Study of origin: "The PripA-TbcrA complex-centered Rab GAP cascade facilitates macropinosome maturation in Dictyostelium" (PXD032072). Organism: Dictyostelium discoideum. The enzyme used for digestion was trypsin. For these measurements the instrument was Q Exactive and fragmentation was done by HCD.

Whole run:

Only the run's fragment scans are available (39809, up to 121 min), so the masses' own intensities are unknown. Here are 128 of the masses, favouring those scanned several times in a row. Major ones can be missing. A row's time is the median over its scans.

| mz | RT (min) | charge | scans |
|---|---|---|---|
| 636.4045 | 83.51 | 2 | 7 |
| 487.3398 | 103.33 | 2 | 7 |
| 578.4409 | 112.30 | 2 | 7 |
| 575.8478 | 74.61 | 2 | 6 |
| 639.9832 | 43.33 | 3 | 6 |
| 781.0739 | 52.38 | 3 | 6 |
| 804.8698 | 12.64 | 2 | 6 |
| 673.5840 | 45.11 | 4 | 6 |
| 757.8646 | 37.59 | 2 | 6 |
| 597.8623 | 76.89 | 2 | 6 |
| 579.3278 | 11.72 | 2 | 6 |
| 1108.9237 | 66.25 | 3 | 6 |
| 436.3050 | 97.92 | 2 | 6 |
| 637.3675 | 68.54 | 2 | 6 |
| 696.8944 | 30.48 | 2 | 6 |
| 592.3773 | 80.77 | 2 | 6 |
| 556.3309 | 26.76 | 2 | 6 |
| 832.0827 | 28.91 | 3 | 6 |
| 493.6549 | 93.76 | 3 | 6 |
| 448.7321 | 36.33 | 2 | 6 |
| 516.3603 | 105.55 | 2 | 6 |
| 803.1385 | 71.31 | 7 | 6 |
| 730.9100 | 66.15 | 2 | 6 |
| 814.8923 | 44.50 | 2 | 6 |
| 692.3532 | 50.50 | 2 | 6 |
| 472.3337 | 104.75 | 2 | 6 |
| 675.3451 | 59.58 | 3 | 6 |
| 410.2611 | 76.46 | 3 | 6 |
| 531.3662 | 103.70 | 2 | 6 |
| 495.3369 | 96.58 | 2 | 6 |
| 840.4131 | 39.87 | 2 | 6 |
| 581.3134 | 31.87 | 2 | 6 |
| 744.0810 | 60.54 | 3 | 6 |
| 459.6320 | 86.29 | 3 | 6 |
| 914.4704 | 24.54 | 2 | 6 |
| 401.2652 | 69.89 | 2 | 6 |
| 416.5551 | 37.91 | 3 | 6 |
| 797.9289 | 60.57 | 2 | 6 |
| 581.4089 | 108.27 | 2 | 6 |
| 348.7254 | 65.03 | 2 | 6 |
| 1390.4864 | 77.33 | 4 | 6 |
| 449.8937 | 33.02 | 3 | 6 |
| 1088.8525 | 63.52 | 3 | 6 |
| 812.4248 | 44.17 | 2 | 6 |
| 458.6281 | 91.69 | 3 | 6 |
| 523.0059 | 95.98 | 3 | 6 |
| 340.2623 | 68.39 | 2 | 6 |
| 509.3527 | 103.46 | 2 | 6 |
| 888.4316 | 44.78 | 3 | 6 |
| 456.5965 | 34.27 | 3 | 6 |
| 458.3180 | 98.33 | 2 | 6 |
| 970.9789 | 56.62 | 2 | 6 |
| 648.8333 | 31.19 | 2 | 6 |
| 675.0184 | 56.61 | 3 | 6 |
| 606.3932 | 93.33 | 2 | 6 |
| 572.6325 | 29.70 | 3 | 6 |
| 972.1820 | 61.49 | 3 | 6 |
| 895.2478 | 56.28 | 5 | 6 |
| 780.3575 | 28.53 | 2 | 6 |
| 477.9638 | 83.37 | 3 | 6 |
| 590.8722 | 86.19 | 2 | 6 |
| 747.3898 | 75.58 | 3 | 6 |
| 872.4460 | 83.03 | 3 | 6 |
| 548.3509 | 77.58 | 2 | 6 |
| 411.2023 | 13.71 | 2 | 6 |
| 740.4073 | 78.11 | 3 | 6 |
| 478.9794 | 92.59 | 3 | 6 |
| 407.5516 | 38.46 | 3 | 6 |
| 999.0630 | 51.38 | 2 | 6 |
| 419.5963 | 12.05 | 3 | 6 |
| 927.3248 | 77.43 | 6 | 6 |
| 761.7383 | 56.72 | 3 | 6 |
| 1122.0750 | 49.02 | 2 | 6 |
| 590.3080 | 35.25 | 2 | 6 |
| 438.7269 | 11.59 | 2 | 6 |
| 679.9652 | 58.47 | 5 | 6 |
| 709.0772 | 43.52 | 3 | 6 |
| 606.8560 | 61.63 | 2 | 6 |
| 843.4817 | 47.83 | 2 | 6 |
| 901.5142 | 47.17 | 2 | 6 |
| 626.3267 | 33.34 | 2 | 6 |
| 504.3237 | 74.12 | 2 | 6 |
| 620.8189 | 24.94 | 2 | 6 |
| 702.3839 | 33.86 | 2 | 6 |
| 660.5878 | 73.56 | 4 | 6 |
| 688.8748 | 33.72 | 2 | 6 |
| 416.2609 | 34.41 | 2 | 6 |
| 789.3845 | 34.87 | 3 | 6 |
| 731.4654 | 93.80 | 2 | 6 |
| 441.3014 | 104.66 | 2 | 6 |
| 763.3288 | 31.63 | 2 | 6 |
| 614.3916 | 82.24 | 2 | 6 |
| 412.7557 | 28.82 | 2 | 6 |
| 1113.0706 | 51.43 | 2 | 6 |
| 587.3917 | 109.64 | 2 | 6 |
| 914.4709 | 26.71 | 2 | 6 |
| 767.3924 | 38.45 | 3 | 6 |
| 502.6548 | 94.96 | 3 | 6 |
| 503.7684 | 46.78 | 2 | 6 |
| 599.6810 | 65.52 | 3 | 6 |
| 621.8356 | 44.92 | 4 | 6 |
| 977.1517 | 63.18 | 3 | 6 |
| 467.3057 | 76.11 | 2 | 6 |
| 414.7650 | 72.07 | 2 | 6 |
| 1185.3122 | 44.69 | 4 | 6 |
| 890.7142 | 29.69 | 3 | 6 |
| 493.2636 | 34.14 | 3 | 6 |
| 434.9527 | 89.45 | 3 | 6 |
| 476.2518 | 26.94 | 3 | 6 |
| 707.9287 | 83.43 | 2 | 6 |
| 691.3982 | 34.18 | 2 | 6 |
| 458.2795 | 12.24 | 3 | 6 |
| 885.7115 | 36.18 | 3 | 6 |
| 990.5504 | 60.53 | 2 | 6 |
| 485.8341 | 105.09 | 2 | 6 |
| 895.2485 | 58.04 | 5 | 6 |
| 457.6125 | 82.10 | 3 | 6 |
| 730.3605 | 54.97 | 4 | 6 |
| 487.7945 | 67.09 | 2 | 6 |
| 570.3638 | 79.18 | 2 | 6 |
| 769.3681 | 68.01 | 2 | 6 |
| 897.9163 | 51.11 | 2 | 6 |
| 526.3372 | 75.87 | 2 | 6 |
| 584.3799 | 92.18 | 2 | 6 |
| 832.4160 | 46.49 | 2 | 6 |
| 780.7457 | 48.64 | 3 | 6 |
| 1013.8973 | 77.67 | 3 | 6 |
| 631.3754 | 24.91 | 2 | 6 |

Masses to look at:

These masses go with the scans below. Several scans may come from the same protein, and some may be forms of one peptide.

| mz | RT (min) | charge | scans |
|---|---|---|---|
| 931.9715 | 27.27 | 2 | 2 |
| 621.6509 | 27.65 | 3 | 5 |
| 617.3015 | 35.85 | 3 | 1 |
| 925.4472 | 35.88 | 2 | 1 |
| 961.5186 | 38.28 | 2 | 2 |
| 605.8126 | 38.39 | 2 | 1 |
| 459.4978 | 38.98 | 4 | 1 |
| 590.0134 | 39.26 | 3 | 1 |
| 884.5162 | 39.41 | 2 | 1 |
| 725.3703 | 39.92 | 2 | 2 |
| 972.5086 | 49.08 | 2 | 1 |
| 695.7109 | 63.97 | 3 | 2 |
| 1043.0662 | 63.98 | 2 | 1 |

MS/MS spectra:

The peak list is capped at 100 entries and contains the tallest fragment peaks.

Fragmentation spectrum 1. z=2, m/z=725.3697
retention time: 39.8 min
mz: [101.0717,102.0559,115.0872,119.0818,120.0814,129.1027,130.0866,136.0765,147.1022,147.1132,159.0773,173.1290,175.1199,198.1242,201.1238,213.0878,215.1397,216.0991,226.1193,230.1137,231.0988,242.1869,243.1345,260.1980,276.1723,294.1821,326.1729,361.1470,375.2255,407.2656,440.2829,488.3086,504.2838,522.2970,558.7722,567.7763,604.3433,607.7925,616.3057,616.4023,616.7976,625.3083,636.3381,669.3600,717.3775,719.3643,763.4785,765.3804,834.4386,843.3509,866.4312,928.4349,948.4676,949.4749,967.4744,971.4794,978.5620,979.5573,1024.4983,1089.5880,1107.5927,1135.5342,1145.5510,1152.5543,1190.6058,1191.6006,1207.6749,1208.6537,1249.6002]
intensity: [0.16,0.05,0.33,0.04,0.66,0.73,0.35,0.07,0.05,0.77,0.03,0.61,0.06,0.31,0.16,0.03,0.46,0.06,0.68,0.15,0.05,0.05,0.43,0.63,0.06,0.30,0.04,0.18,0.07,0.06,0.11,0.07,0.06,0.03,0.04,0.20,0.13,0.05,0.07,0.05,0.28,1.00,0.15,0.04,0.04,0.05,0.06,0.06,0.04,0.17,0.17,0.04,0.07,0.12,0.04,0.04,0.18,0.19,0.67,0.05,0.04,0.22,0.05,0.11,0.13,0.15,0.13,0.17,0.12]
Best match: SIPQGTTENDLFK
Conf.: 99%
Could also be: none
Peak annotations: 101.0717: Q immonium, 102.0559: E immonium, 120.0814: F immonium, 129.1027: y1-H2O, 130.0866: y1-NH3, 147.1132: y1, 159.0773: internal GT, 173.1290: a2, 198.1242: internal PQ-CO, 201.1238: b2, 213.0878: internal TE-H2O, 226.1193: internal PQ, 231.0988: internal TE, 276.1723: y2-H2O, 294.1821: y2, 407.2656: y3, 504.2838: y4-H2O, 522.2970: y4, 567.7763: y10-H2O²⁺, 616.3057: y11-H2O²⁺, 616.7976: y11-NH3²⁺, 625.3083: y11²⁺, 636.3381: y5, 765.3804: y6, 866.4312: y7, 928.4349: b9, 967.4744: y8, 1024.4983: y9, 1135.5342: y10-NH3, 1152.5543: y10, 1249.6002: y11
Probably mixed in: LETQSQFKLDIK/2 at m/z 725.41, with 243.1345: b2, 260.1980: y2, 375.2255: y3, 488.3086: y4, 616.4023: y5, 763.4785: y6, 978.5620: y8, 1190.6058: b10, 1207.6749: y10

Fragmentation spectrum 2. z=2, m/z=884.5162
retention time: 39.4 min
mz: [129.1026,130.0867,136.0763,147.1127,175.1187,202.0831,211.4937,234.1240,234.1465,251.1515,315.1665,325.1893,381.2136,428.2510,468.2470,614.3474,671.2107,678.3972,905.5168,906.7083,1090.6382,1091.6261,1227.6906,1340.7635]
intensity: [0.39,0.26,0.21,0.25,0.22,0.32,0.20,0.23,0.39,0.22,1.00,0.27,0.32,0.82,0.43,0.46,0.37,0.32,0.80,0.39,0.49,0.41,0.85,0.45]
Best match: NSLLLHGKPVQISFSK
Conf.: 99%
Could also be: none
Peak annotations: 129.1026: y1-H2O, 130.0867: y1-NH3, 147.1127: y1, 202.0831: b2, 234.1465: y2, 251.1515: internal LH, 315.1665: b3, 325.1893: internal PVQ, 381.2136: y3, 428.2510: b4, 468.2470: y4, 614.3474: y11²⁺, 678.3972: b6, 905.5168: y8, 1090.6382: y10, 1227.6906: y11, 1340.7635: y12

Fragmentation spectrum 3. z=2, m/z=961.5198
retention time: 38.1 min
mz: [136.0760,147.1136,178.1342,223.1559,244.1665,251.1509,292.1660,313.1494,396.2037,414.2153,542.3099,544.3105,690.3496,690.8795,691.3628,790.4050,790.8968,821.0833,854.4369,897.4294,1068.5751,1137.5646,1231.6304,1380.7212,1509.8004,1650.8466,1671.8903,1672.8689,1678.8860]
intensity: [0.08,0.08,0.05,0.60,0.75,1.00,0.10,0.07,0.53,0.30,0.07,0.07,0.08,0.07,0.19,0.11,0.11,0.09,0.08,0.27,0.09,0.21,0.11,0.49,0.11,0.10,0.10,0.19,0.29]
Best match: HLYKPSQTLYFSNVPK
Conf.: 99%
Could also be: none
Peak annotations: 136.0760: Y immonium, 147.1136: y1, 223.1559: a2, 244.1665: y2, 251.1509: b2, 292.1660: internal YK, 313.1494: internal PSQ, 396.2037: b3-H2O, 414.2153: b3, 542.3099: b4, 544.3105: y5, 690.3496: internal PSQTLY, 790.4050: b13²⁺, 1380.7212: y12, 1671.8903: y14

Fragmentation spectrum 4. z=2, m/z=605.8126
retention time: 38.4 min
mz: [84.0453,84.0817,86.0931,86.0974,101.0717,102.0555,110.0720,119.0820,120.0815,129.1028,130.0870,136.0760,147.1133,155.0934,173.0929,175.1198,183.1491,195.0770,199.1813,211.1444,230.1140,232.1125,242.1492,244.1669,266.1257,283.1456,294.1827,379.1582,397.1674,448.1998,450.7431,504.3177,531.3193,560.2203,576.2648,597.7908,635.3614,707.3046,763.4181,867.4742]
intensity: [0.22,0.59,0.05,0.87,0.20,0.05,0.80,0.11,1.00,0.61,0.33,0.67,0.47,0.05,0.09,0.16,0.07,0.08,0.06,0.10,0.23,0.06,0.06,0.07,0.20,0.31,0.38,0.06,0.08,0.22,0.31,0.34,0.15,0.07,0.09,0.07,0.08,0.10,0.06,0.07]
Best match: FYHQMPLFK
Conf.: 99%
Could also be: none
Peak annotations: 84.0453: Q-NH3 immonium, 84.0817: K-NH3 immonium, 86.0974: L/I immonium, 101.0717: Q immonium, 110.0720: H immonium, 120.0815: F immonium, 129.1028: y1-H2O, 130.0870: y1-NH3, 136.0760: Y immonium, 147.1133: y1, 183.1491: internal PL-CO, 211.1444: internal PL, 266.1257: internal HQ, 283.1456: a2, 294.1827: y2, 397.1674: internal HQM, 448.1998: b3, 450.7431: y7²⁺, 504.3177: y4, 576.2648: b4, 635.3614: y5, 707.3046: b5, 763.4181: y6

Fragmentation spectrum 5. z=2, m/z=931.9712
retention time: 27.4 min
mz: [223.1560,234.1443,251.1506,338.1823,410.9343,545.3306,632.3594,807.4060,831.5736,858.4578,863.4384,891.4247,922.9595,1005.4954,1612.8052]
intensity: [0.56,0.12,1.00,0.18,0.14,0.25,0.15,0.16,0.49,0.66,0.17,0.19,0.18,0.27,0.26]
Best match: HLSITDSHNPESPTLSK
Conf.: 99%
Could also be: none
Peak annotations: 223.1560: a2, 234.1443: y2, 251.1506: b2, 338.1823: b3, 545.3306: y5, 632.3594: y6, 858.4578: y8, 863.4384: y16²⁺, 891.4247: b8, 922.9595: precursor-H2O²⁺

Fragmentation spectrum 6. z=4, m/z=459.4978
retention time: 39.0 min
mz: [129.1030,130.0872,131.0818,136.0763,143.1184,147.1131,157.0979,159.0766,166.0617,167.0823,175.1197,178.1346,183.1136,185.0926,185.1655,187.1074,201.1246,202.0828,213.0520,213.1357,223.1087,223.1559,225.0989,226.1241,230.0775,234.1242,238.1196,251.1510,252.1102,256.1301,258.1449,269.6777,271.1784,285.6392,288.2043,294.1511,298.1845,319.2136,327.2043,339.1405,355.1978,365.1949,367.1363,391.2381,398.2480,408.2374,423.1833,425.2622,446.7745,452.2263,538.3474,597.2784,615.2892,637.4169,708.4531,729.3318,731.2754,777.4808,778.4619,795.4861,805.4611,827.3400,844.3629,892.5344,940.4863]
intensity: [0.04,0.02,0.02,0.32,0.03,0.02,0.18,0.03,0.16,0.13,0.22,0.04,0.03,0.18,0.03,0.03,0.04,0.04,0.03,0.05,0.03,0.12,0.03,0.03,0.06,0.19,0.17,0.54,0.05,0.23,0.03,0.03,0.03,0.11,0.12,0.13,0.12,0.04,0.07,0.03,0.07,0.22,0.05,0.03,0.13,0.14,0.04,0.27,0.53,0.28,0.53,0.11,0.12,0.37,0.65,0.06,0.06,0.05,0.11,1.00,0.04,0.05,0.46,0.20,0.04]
Best match: IHNSYNDVPSAVLHIR
Conf.: 99%
Could also be: none
Peak annotations: 131.0818: internal SA-CO, 136.0763: Y immonium, 157.0979: internal PS-CO, 159.0766: internal SA, 167.0823: internal PS-H2O, 175.1197: y1, 185.0926: internal PS, 202.0828: internal NS, 213.1357: y3²⁺, 223.1559: a2, 230.0775: internal ND, 238.1196: internal PSA-H2O, 251.1510: b2, 252.1102: internal HN, 256.1301: internal PSA, 258.1449: internal SAV, 269.6777: y4²⁺, 271.1784: y2-NH3, 288.2043: y2, 298.1845: y8³⁺, 319.2136: y5²⁺, 339.1405: internal HNS, 355.1978: internal VPSA, 365.1949: b3, 398.2480: y7²⁺, 408.2374: y3-NH3, 425.2622: y3, 446.7745: y8²⁺, 452.2263: b4, 538.3474: y4, 597.2784: b5-H2O, 615.2892: b5, 637.4169: y5, 708.4531: y6, 729.3318: b6, 777.4808: y7-H2O, 778.4619: y7-NH3, 795.4861: y7, 827.3400: b7-NH3, 844.3629: b7, 892.5344: y8

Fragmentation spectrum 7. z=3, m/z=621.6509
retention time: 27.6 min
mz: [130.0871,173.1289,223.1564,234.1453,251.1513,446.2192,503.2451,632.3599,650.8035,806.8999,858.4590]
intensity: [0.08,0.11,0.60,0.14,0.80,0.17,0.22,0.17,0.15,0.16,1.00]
Same neutral mass as scan 5, in a different charge state and at about the same time. Recurring here: that scan's b2, y2, y6 and y8.
Best match: HLSITDSHNPESPTLSK
Conf.: 90%
Could also be: none
Peak annotations: 130.0871: y1-NH3, 223.1564: a2, 234.1453: y2, 251.1513: b2, 446.2192: b8²⁺, 503.2451: b9²⁺, 632.3599: y6, 650.8035: b12-H2O²⁺, 806.8999: y15²⁺, 858.4590: y8

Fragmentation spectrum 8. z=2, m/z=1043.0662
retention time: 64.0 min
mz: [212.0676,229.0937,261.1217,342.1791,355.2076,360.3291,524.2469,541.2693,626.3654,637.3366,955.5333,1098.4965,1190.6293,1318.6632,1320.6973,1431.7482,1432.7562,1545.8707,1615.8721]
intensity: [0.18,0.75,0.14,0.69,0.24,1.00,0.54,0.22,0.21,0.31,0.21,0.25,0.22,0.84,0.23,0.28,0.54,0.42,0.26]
Best match: NNLQALIEFSTVESALHAK
Conf.: 99%
Could also be: none
Peak annotations: 212.0676: b2-NH3, 229.0937: b2, 342.1791: b3, 355.2076: y3, 524.2469: b5-NH3, 541.2693: b5, 626.3654: y6, 637.3366: b6-NH3, 955.5333: y9, 1318.6632: y12, 1431.7482: y13, 1615.8721: y15

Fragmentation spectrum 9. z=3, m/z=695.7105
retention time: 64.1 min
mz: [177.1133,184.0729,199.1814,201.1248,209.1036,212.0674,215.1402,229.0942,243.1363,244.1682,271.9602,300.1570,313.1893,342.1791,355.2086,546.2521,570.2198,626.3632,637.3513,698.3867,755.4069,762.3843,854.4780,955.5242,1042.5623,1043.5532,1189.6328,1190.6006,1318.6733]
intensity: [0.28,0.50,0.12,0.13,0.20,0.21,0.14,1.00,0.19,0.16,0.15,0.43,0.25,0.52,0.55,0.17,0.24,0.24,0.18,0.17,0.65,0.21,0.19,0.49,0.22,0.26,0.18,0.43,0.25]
Same neutral mass as scan 8, in a different charge state and at about the same time. Recurring here: that scan's b2, b3, y3, y6, y9 and y12.
Best match: NNLQALIEFSTVESALHAK
Conf.: 99%
Could also be: none
Peak annotations: 201.1248: y2-NH3, 209.1036: internal HA, 212.0674: b2-NH3, 215.1402: internal IE-CO, 229.0942: b2, 243.1363: internal IE, 313.1893: internal LQA, 342.1791: b3, 355.2086: y3, 626.3632: y6, 755.4069: y7, 854.4780: y8, 955.5242: y9, 1042.5623: y10, 1043.5532: b9, 1189.6328: y11, 1318.6733: y12

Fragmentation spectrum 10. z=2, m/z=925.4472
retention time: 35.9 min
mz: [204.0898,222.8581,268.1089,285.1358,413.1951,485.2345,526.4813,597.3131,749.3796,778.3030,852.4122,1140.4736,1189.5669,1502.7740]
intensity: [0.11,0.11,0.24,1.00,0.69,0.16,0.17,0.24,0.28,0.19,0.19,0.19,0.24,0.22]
Best match: FHQALLEM(+15.99)DSVESATR
Conf.: 90%
Could also be: none
Peak annotations: 285.1358: b2, 413.1951: b3, 485.2345: b8-NH3²⁺, 597.3131: b5, 749.3796: y7, 1140.4736: y10, 1189.5669: y11-CH4SO

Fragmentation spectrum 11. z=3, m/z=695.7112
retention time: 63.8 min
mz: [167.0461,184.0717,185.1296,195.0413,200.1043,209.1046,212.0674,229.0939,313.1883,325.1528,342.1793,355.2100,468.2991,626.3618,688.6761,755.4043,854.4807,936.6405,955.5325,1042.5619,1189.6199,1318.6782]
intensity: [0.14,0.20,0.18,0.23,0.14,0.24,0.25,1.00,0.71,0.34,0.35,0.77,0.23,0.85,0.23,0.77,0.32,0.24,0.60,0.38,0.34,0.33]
The same precursor as scan 9 and at about the same time. The peaks in common include that scan's y3, y6, y7, y8, y9, y10, y11 and y12.
Best match: NNLQALIEFSTVESALHAK
Conf.: 99%
Could also be: none
Peak annotations: 185.1296: internal AL, 200.1043: internal QA, 209.1046: internal HA, 212.0674: b2-NH3, 229.0939: b2, 313.1883: internal LQA, 325.1528: b3-NH3, 342.1793: b3, 355.2100: y3, 468.2991: y4, 626.3618: y6, 755.4043: y7, 854.4807: y8, 955.5325: y9, 1042.5619: y10, 1189.6199: y11, 1318.6782: y12

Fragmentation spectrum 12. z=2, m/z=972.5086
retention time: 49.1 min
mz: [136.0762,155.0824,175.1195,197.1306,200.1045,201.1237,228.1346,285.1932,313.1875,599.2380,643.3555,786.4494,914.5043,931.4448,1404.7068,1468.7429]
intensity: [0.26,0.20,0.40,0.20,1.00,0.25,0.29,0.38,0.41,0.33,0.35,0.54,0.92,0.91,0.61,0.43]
Best match: GAALVQM(+15.99)EDVQQAEAVIR
Conf.: 90%
Could also be: none
Peak annotations: 175.1195: y1, 200.1045: b3, 228.1346: internal VQ, 285.1932: a4, 313.1875: b4, 786.4494: y7, 914.5043: y8, 1404.7068: y12, 1468.7429: y13-CH4SO

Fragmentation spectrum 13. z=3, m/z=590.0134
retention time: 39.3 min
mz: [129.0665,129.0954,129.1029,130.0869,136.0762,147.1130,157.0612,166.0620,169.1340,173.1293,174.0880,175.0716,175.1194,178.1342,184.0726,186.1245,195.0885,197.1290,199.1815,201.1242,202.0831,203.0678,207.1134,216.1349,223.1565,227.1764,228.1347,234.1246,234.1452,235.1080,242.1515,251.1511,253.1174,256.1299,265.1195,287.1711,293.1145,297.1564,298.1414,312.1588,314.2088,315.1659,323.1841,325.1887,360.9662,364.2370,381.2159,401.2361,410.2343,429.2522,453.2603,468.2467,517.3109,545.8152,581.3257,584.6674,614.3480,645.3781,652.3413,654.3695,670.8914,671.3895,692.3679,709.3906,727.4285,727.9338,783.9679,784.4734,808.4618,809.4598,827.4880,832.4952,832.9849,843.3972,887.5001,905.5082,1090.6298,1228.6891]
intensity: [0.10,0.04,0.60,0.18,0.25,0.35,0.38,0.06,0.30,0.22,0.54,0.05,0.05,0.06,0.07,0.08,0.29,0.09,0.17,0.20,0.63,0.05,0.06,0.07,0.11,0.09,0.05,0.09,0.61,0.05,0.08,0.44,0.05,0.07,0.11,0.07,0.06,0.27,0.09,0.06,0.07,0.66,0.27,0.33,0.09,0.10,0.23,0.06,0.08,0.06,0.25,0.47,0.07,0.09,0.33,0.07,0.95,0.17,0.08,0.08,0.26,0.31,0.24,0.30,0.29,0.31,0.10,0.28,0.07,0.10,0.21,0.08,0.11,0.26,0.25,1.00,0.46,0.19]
The same neutral mass as scan 2, at another charge and at about the same time. Shared peaks include scan 2's b3, y1, y2, y3, y4, y8, y10 and y11²⁺.
Best match: NSLLLHGKPVQISFSK
Conf.: 99%
Could also be: none
Peak annotations: 129.1029: y1-H2O, 130.0869: y1-NH3, 147.1130: y1, 169.1340: internal PV-CO, 173.1293: internal SL-CO, 174.0880: a2, 184.0726: b2-H2O, 186.1245: internal GK, 195.0885: internal HG, 197.1290: internal PV, 199.1815: internal LL-CO, 201.1242: internal SL, 202.0831: b2, 207.1134: internal SF-CO, 216.1349: y2-H2O, 223.1565: internal LH-CO, 227.1764: internal LL, 228.1347: internal VQ, 234.1452: y2, 235.1080: internal SF, 242.1515: internal QI, 251.1511: internal LH, 287.1711: a3, 297.1564: b3-H2O, 298.1414: b3-NH3, 314.2088: internal SLL, 315.1659: b3, 323.1841: internal HGK, 325.1887: internal PVQ, 364.2370: internal LLH, 381.2159: y3, 410.2343: b4-H2O, 453.2603: y8²⁺, 468.2467: y4, 517.3109: y9²⁺, 545.8152: y10²⁺, 581.3257: y5, 614.3480: y11²⁺, 670.8914: y12²⁺, 671.3895: y12²⁺ iso1, 692.3679: y6-NH3, 709.3906: y6, 727.4285: y13²⁺, 727.9338: y13²⁺ iso1, 783.9679: y14²⁺, 808.4618: y7, 827.4880: y15²⁺, 887.5001: y8-H2O, 905.5082: y8, 1090.6298: y10

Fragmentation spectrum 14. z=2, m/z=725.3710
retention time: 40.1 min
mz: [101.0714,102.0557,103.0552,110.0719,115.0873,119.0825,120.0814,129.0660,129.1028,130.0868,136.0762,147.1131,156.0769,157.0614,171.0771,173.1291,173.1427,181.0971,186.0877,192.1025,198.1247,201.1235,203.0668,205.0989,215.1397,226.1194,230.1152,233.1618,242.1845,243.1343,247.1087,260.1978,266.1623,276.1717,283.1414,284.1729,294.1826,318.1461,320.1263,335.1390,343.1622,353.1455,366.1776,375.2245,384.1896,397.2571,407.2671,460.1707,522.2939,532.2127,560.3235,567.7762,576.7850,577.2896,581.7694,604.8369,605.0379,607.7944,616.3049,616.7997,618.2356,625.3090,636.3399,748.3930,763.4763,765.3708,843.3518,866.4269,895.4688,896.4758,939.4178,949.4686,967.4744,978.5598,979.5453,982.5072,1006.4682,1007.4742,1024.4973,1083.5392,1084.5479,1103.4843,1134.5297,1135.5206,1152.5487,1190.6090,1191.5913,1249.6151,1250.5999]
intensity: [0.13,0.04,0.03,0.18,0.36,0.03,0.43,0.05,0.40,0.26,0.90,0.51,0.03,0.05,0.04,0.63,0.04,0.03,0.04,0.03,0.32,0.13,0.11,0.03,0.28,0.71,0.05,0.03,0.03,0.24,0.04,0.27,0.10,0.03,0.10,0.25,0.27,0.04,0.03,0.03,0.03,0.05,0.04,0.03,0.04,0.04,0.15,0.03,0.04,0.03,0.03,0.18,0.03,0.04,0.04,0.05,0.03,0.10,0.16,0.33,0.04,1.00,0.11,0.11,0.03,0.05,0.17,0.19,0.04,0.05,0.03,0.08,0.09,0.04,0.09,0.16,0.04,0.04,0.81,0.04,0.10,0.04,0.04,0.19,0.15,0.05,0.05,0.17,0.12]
Same precursor as scan 1 and at about the same time. The peaks in common include that scan's y4, y5, y7, y8, y9, y10, y11 and y11²⁺.
Best match: SIPQGTTENDLFK
Conf.: 99%
Could also be: none
Peak annotations: 101.0714: Q immonium, 102.0557: E immonium, 120.0814: F immonium, 129.1028: y1-H2O, 130.0868: y1-NH3, 147.1131: y1, 173.1291: a2, 186.0877: internal QG, 198.1247: internal PQ-CO, 201.1235: b2, 226.1194: internal PQ, 276.1717: y2-H2O, 283.1414: internal PQG, 294.1826: y2, 343.1622: internal NDL, 384.1896: internal PQGT, 407.2671: y3, 460.1707: internal TEND, 522.2939: y4, 567.7762: y10-H2O²⁺, 576.7850: y10²⁺, 577.2896: y10²⁺ iso1, 616.3049: y11-H2O²⁺, 616.7997: y11-NH3²⁺, 625.3090: y11²⁺, 636.3399: y5, 866.4269: y7, 949.4686: y8-H2O, 967.4744: y8, 1007.4742: y9-NH3, 1024.4973: y9, 1135.5206: y10-NH3, 1152.5487: y10, 1249.6151: y11

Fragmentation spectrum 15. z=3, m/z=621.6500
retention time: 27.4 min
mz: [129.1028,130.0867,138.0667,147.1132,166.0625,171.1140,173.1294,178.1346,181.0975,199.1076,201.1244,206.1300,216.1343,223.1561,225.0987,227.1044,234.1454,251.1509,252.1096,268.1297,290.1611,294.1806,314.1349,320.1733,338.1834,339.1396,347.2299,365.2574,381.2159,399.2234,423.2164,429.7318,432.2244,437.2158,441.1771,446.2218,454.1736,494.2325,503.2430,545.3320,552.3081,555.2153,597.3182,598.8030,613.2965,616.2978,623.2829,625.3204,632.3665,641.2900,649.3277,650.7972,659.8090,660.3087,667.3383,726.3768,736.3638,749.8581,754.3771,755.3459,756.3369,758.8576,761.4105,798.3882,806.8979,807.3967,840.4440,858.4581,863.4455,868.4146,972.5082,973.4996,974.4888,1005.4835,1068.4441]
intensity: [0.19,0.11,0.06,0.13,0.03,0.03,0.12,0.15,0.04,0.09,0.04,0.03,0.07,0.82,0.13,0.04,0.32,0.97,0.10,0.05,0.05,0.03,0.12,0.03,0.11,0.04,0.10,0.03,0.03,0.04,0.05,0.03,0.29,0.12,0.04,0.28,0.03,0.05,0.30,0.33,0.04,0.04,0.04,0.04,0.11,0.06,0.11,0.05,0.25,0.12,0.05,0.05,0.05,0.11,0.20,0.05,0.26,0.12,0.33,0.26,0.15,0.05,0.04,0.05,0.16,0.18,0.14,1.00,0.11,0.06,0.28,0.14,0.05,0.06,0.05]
The same neutral mass as scan 5, in a different charge state and at about the same time. Recurring here: scan 5's b2, b3, y2, y5, y6, y8 and y16²⁺.
Best match: HLSITDSHNPESPTLSK
Conf.: 99%
Could also be: none
Peak annotations: 129.1028: y1-H2O, 130.0867: y1-NH3, 147.1132: y1, 171.1140: internal PT-CO, 173.1294: internal LS-CO, 181.0975: internal PT-H2O, 199.1076: internal PT, 201.1244: internal LS, 216.1343: y2-H2O, 223.1561: a2, 225.0987: internal SH, 227.1044: internal PE, 234.1454: y2, 251.1509: b2, 252.1096: internal HN, 314.1349: internal PES, 320.1733: b3-H2O, 338.1834: b3, 347.2299: y3, 399.2234: internal SPTL, 429.7318: y8²⁺, 437.2158: b8-H2O²⁺, 441.1771: internal TDSH, 446.2218: b8²⁺, 454.1736: internal DSHN, 494.2325: b9-H2O²⁺, 503.2430: b9²⁺, 545.3320: y5, 552.3081: b5, 598.8030: y11²⁺, 616.2978: b11²⁺, 625.3204: internal PESPTL, 632.3665: y6, 649.3277: b6-H2O, 650.7972: b12-H2O²⁺, 659.8090: b12²⁺, 667.3383: b6, 726.3768: a7, 736.3638: b7-H2O, 749.8581: b14-H2O²⁺, 754.3771: b7, 758.8576: b14²⁺, 761.4105: y7, 798.3882: y15-NH3²⁺, 806.8979: y15²⁺, 807.3967: y15²⁺ iso1, 840.4440: y8-H2O, 858.4581: y8, 863.4455: y16²⁺, 972.5082: y9, 1005.4835: b9

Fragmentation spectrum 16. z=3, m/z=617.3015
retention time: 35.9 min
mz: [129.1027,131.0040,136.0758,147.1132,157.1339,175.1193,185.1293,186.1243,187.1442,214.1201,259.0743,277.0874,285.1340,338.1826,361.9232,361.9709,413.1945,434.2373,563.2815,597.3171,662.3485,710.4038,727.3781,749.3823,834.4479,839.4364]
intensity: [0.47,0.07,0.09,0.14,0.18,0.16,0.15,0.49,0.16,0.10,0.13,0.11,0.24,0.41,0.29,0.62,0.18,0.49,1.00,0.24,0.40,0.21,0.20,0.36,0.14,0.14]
The same neutral mass as scan 10, in a different charge state and at about the same time. The peaks in common include that scan's b2, b3, b5 and y7.
Best match: FHQALLEM(+15.99)DSVESATR
Conf.: 99%
Could also be: none
Peak annotations: 157.1339: internal AL-CO, 175.1193: y1, 185.1293: internal AL, 259.0743: internal EM(+15.99)-H2O, 277.0874: internal EM(+15.99), 285.1340: b2, 413.1945: b3, 434.2373: y4, 563.2815: y5, 597.3171: b5, 662.3485: y6, 710.4038: b6, 749.3823: y7, 839.4364: b7

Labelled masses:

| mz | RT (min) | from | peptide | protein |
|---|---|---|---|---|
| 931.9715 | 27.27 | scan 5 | HLSITDSHNPESPTLSK | RRM domain-containing protein (Q553T2) |
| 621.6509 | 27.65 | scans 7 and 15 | HLSITDSHNPESPTLSK | RRM domain-containing protein (Q553T2) |
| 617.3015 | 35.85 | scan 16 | FHQALLEM(+15.99)DSVESATR | RRM domain-containing protein (Q553T2) |
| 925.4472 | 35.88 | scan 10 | FHQALLEM(+15.99)DSVESATR | RRM domain-containing protein (Q553T2) |
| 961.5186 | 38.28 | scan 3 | HLYKPSQTLYFSNVPK | RRM domain-containing protein (Q553T2) |
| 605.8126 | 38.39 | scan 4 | FYHQMPLFK | RRM domain-containing protein (Q553T2) |
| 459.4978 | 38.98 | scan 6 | IHNSYNDVPSAVLHIR | RRM domain-containing protein (Q553T2) |
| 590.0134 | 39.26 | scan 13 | NSLLLHGKPVQISFSK | RRM domain-containing protein (Q553T2) |
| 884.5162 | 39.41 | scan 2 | NSLLLHGKPVQISFSK | RRM domain-containing protein (Q553T2) |
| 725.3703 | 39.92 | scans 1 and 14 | SIPQGTTENDLFK | RRM domain-containing protein (Q553T2) |
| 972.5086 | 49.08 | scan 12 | GAALVQM(+15.99)EDVQQAEAVIR | RRM domain-containing protein (Q553T2) |
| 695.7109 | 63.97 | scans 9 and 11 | NNLQALIEFSTVESALHAK | RRM domain-containing protein (Q553T2) |
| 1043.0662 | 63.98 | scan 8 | NNLQALIEFSTVESALHAK | RRM domain-containing protein (Q553T2) |

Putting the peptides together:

- Scans 1, 2, 3, 4, 5, 6, 7, 8, 9, 10, 11, 12, 13, 14, 15 and 16: 9 peptides of RRM domain-containing protein (DDB_G0275365, Q553T2). These scans cover residues 6-34, 53-68, 76-91, 193-211, 410-436, 446-462 and 481-496 of its 695 residues.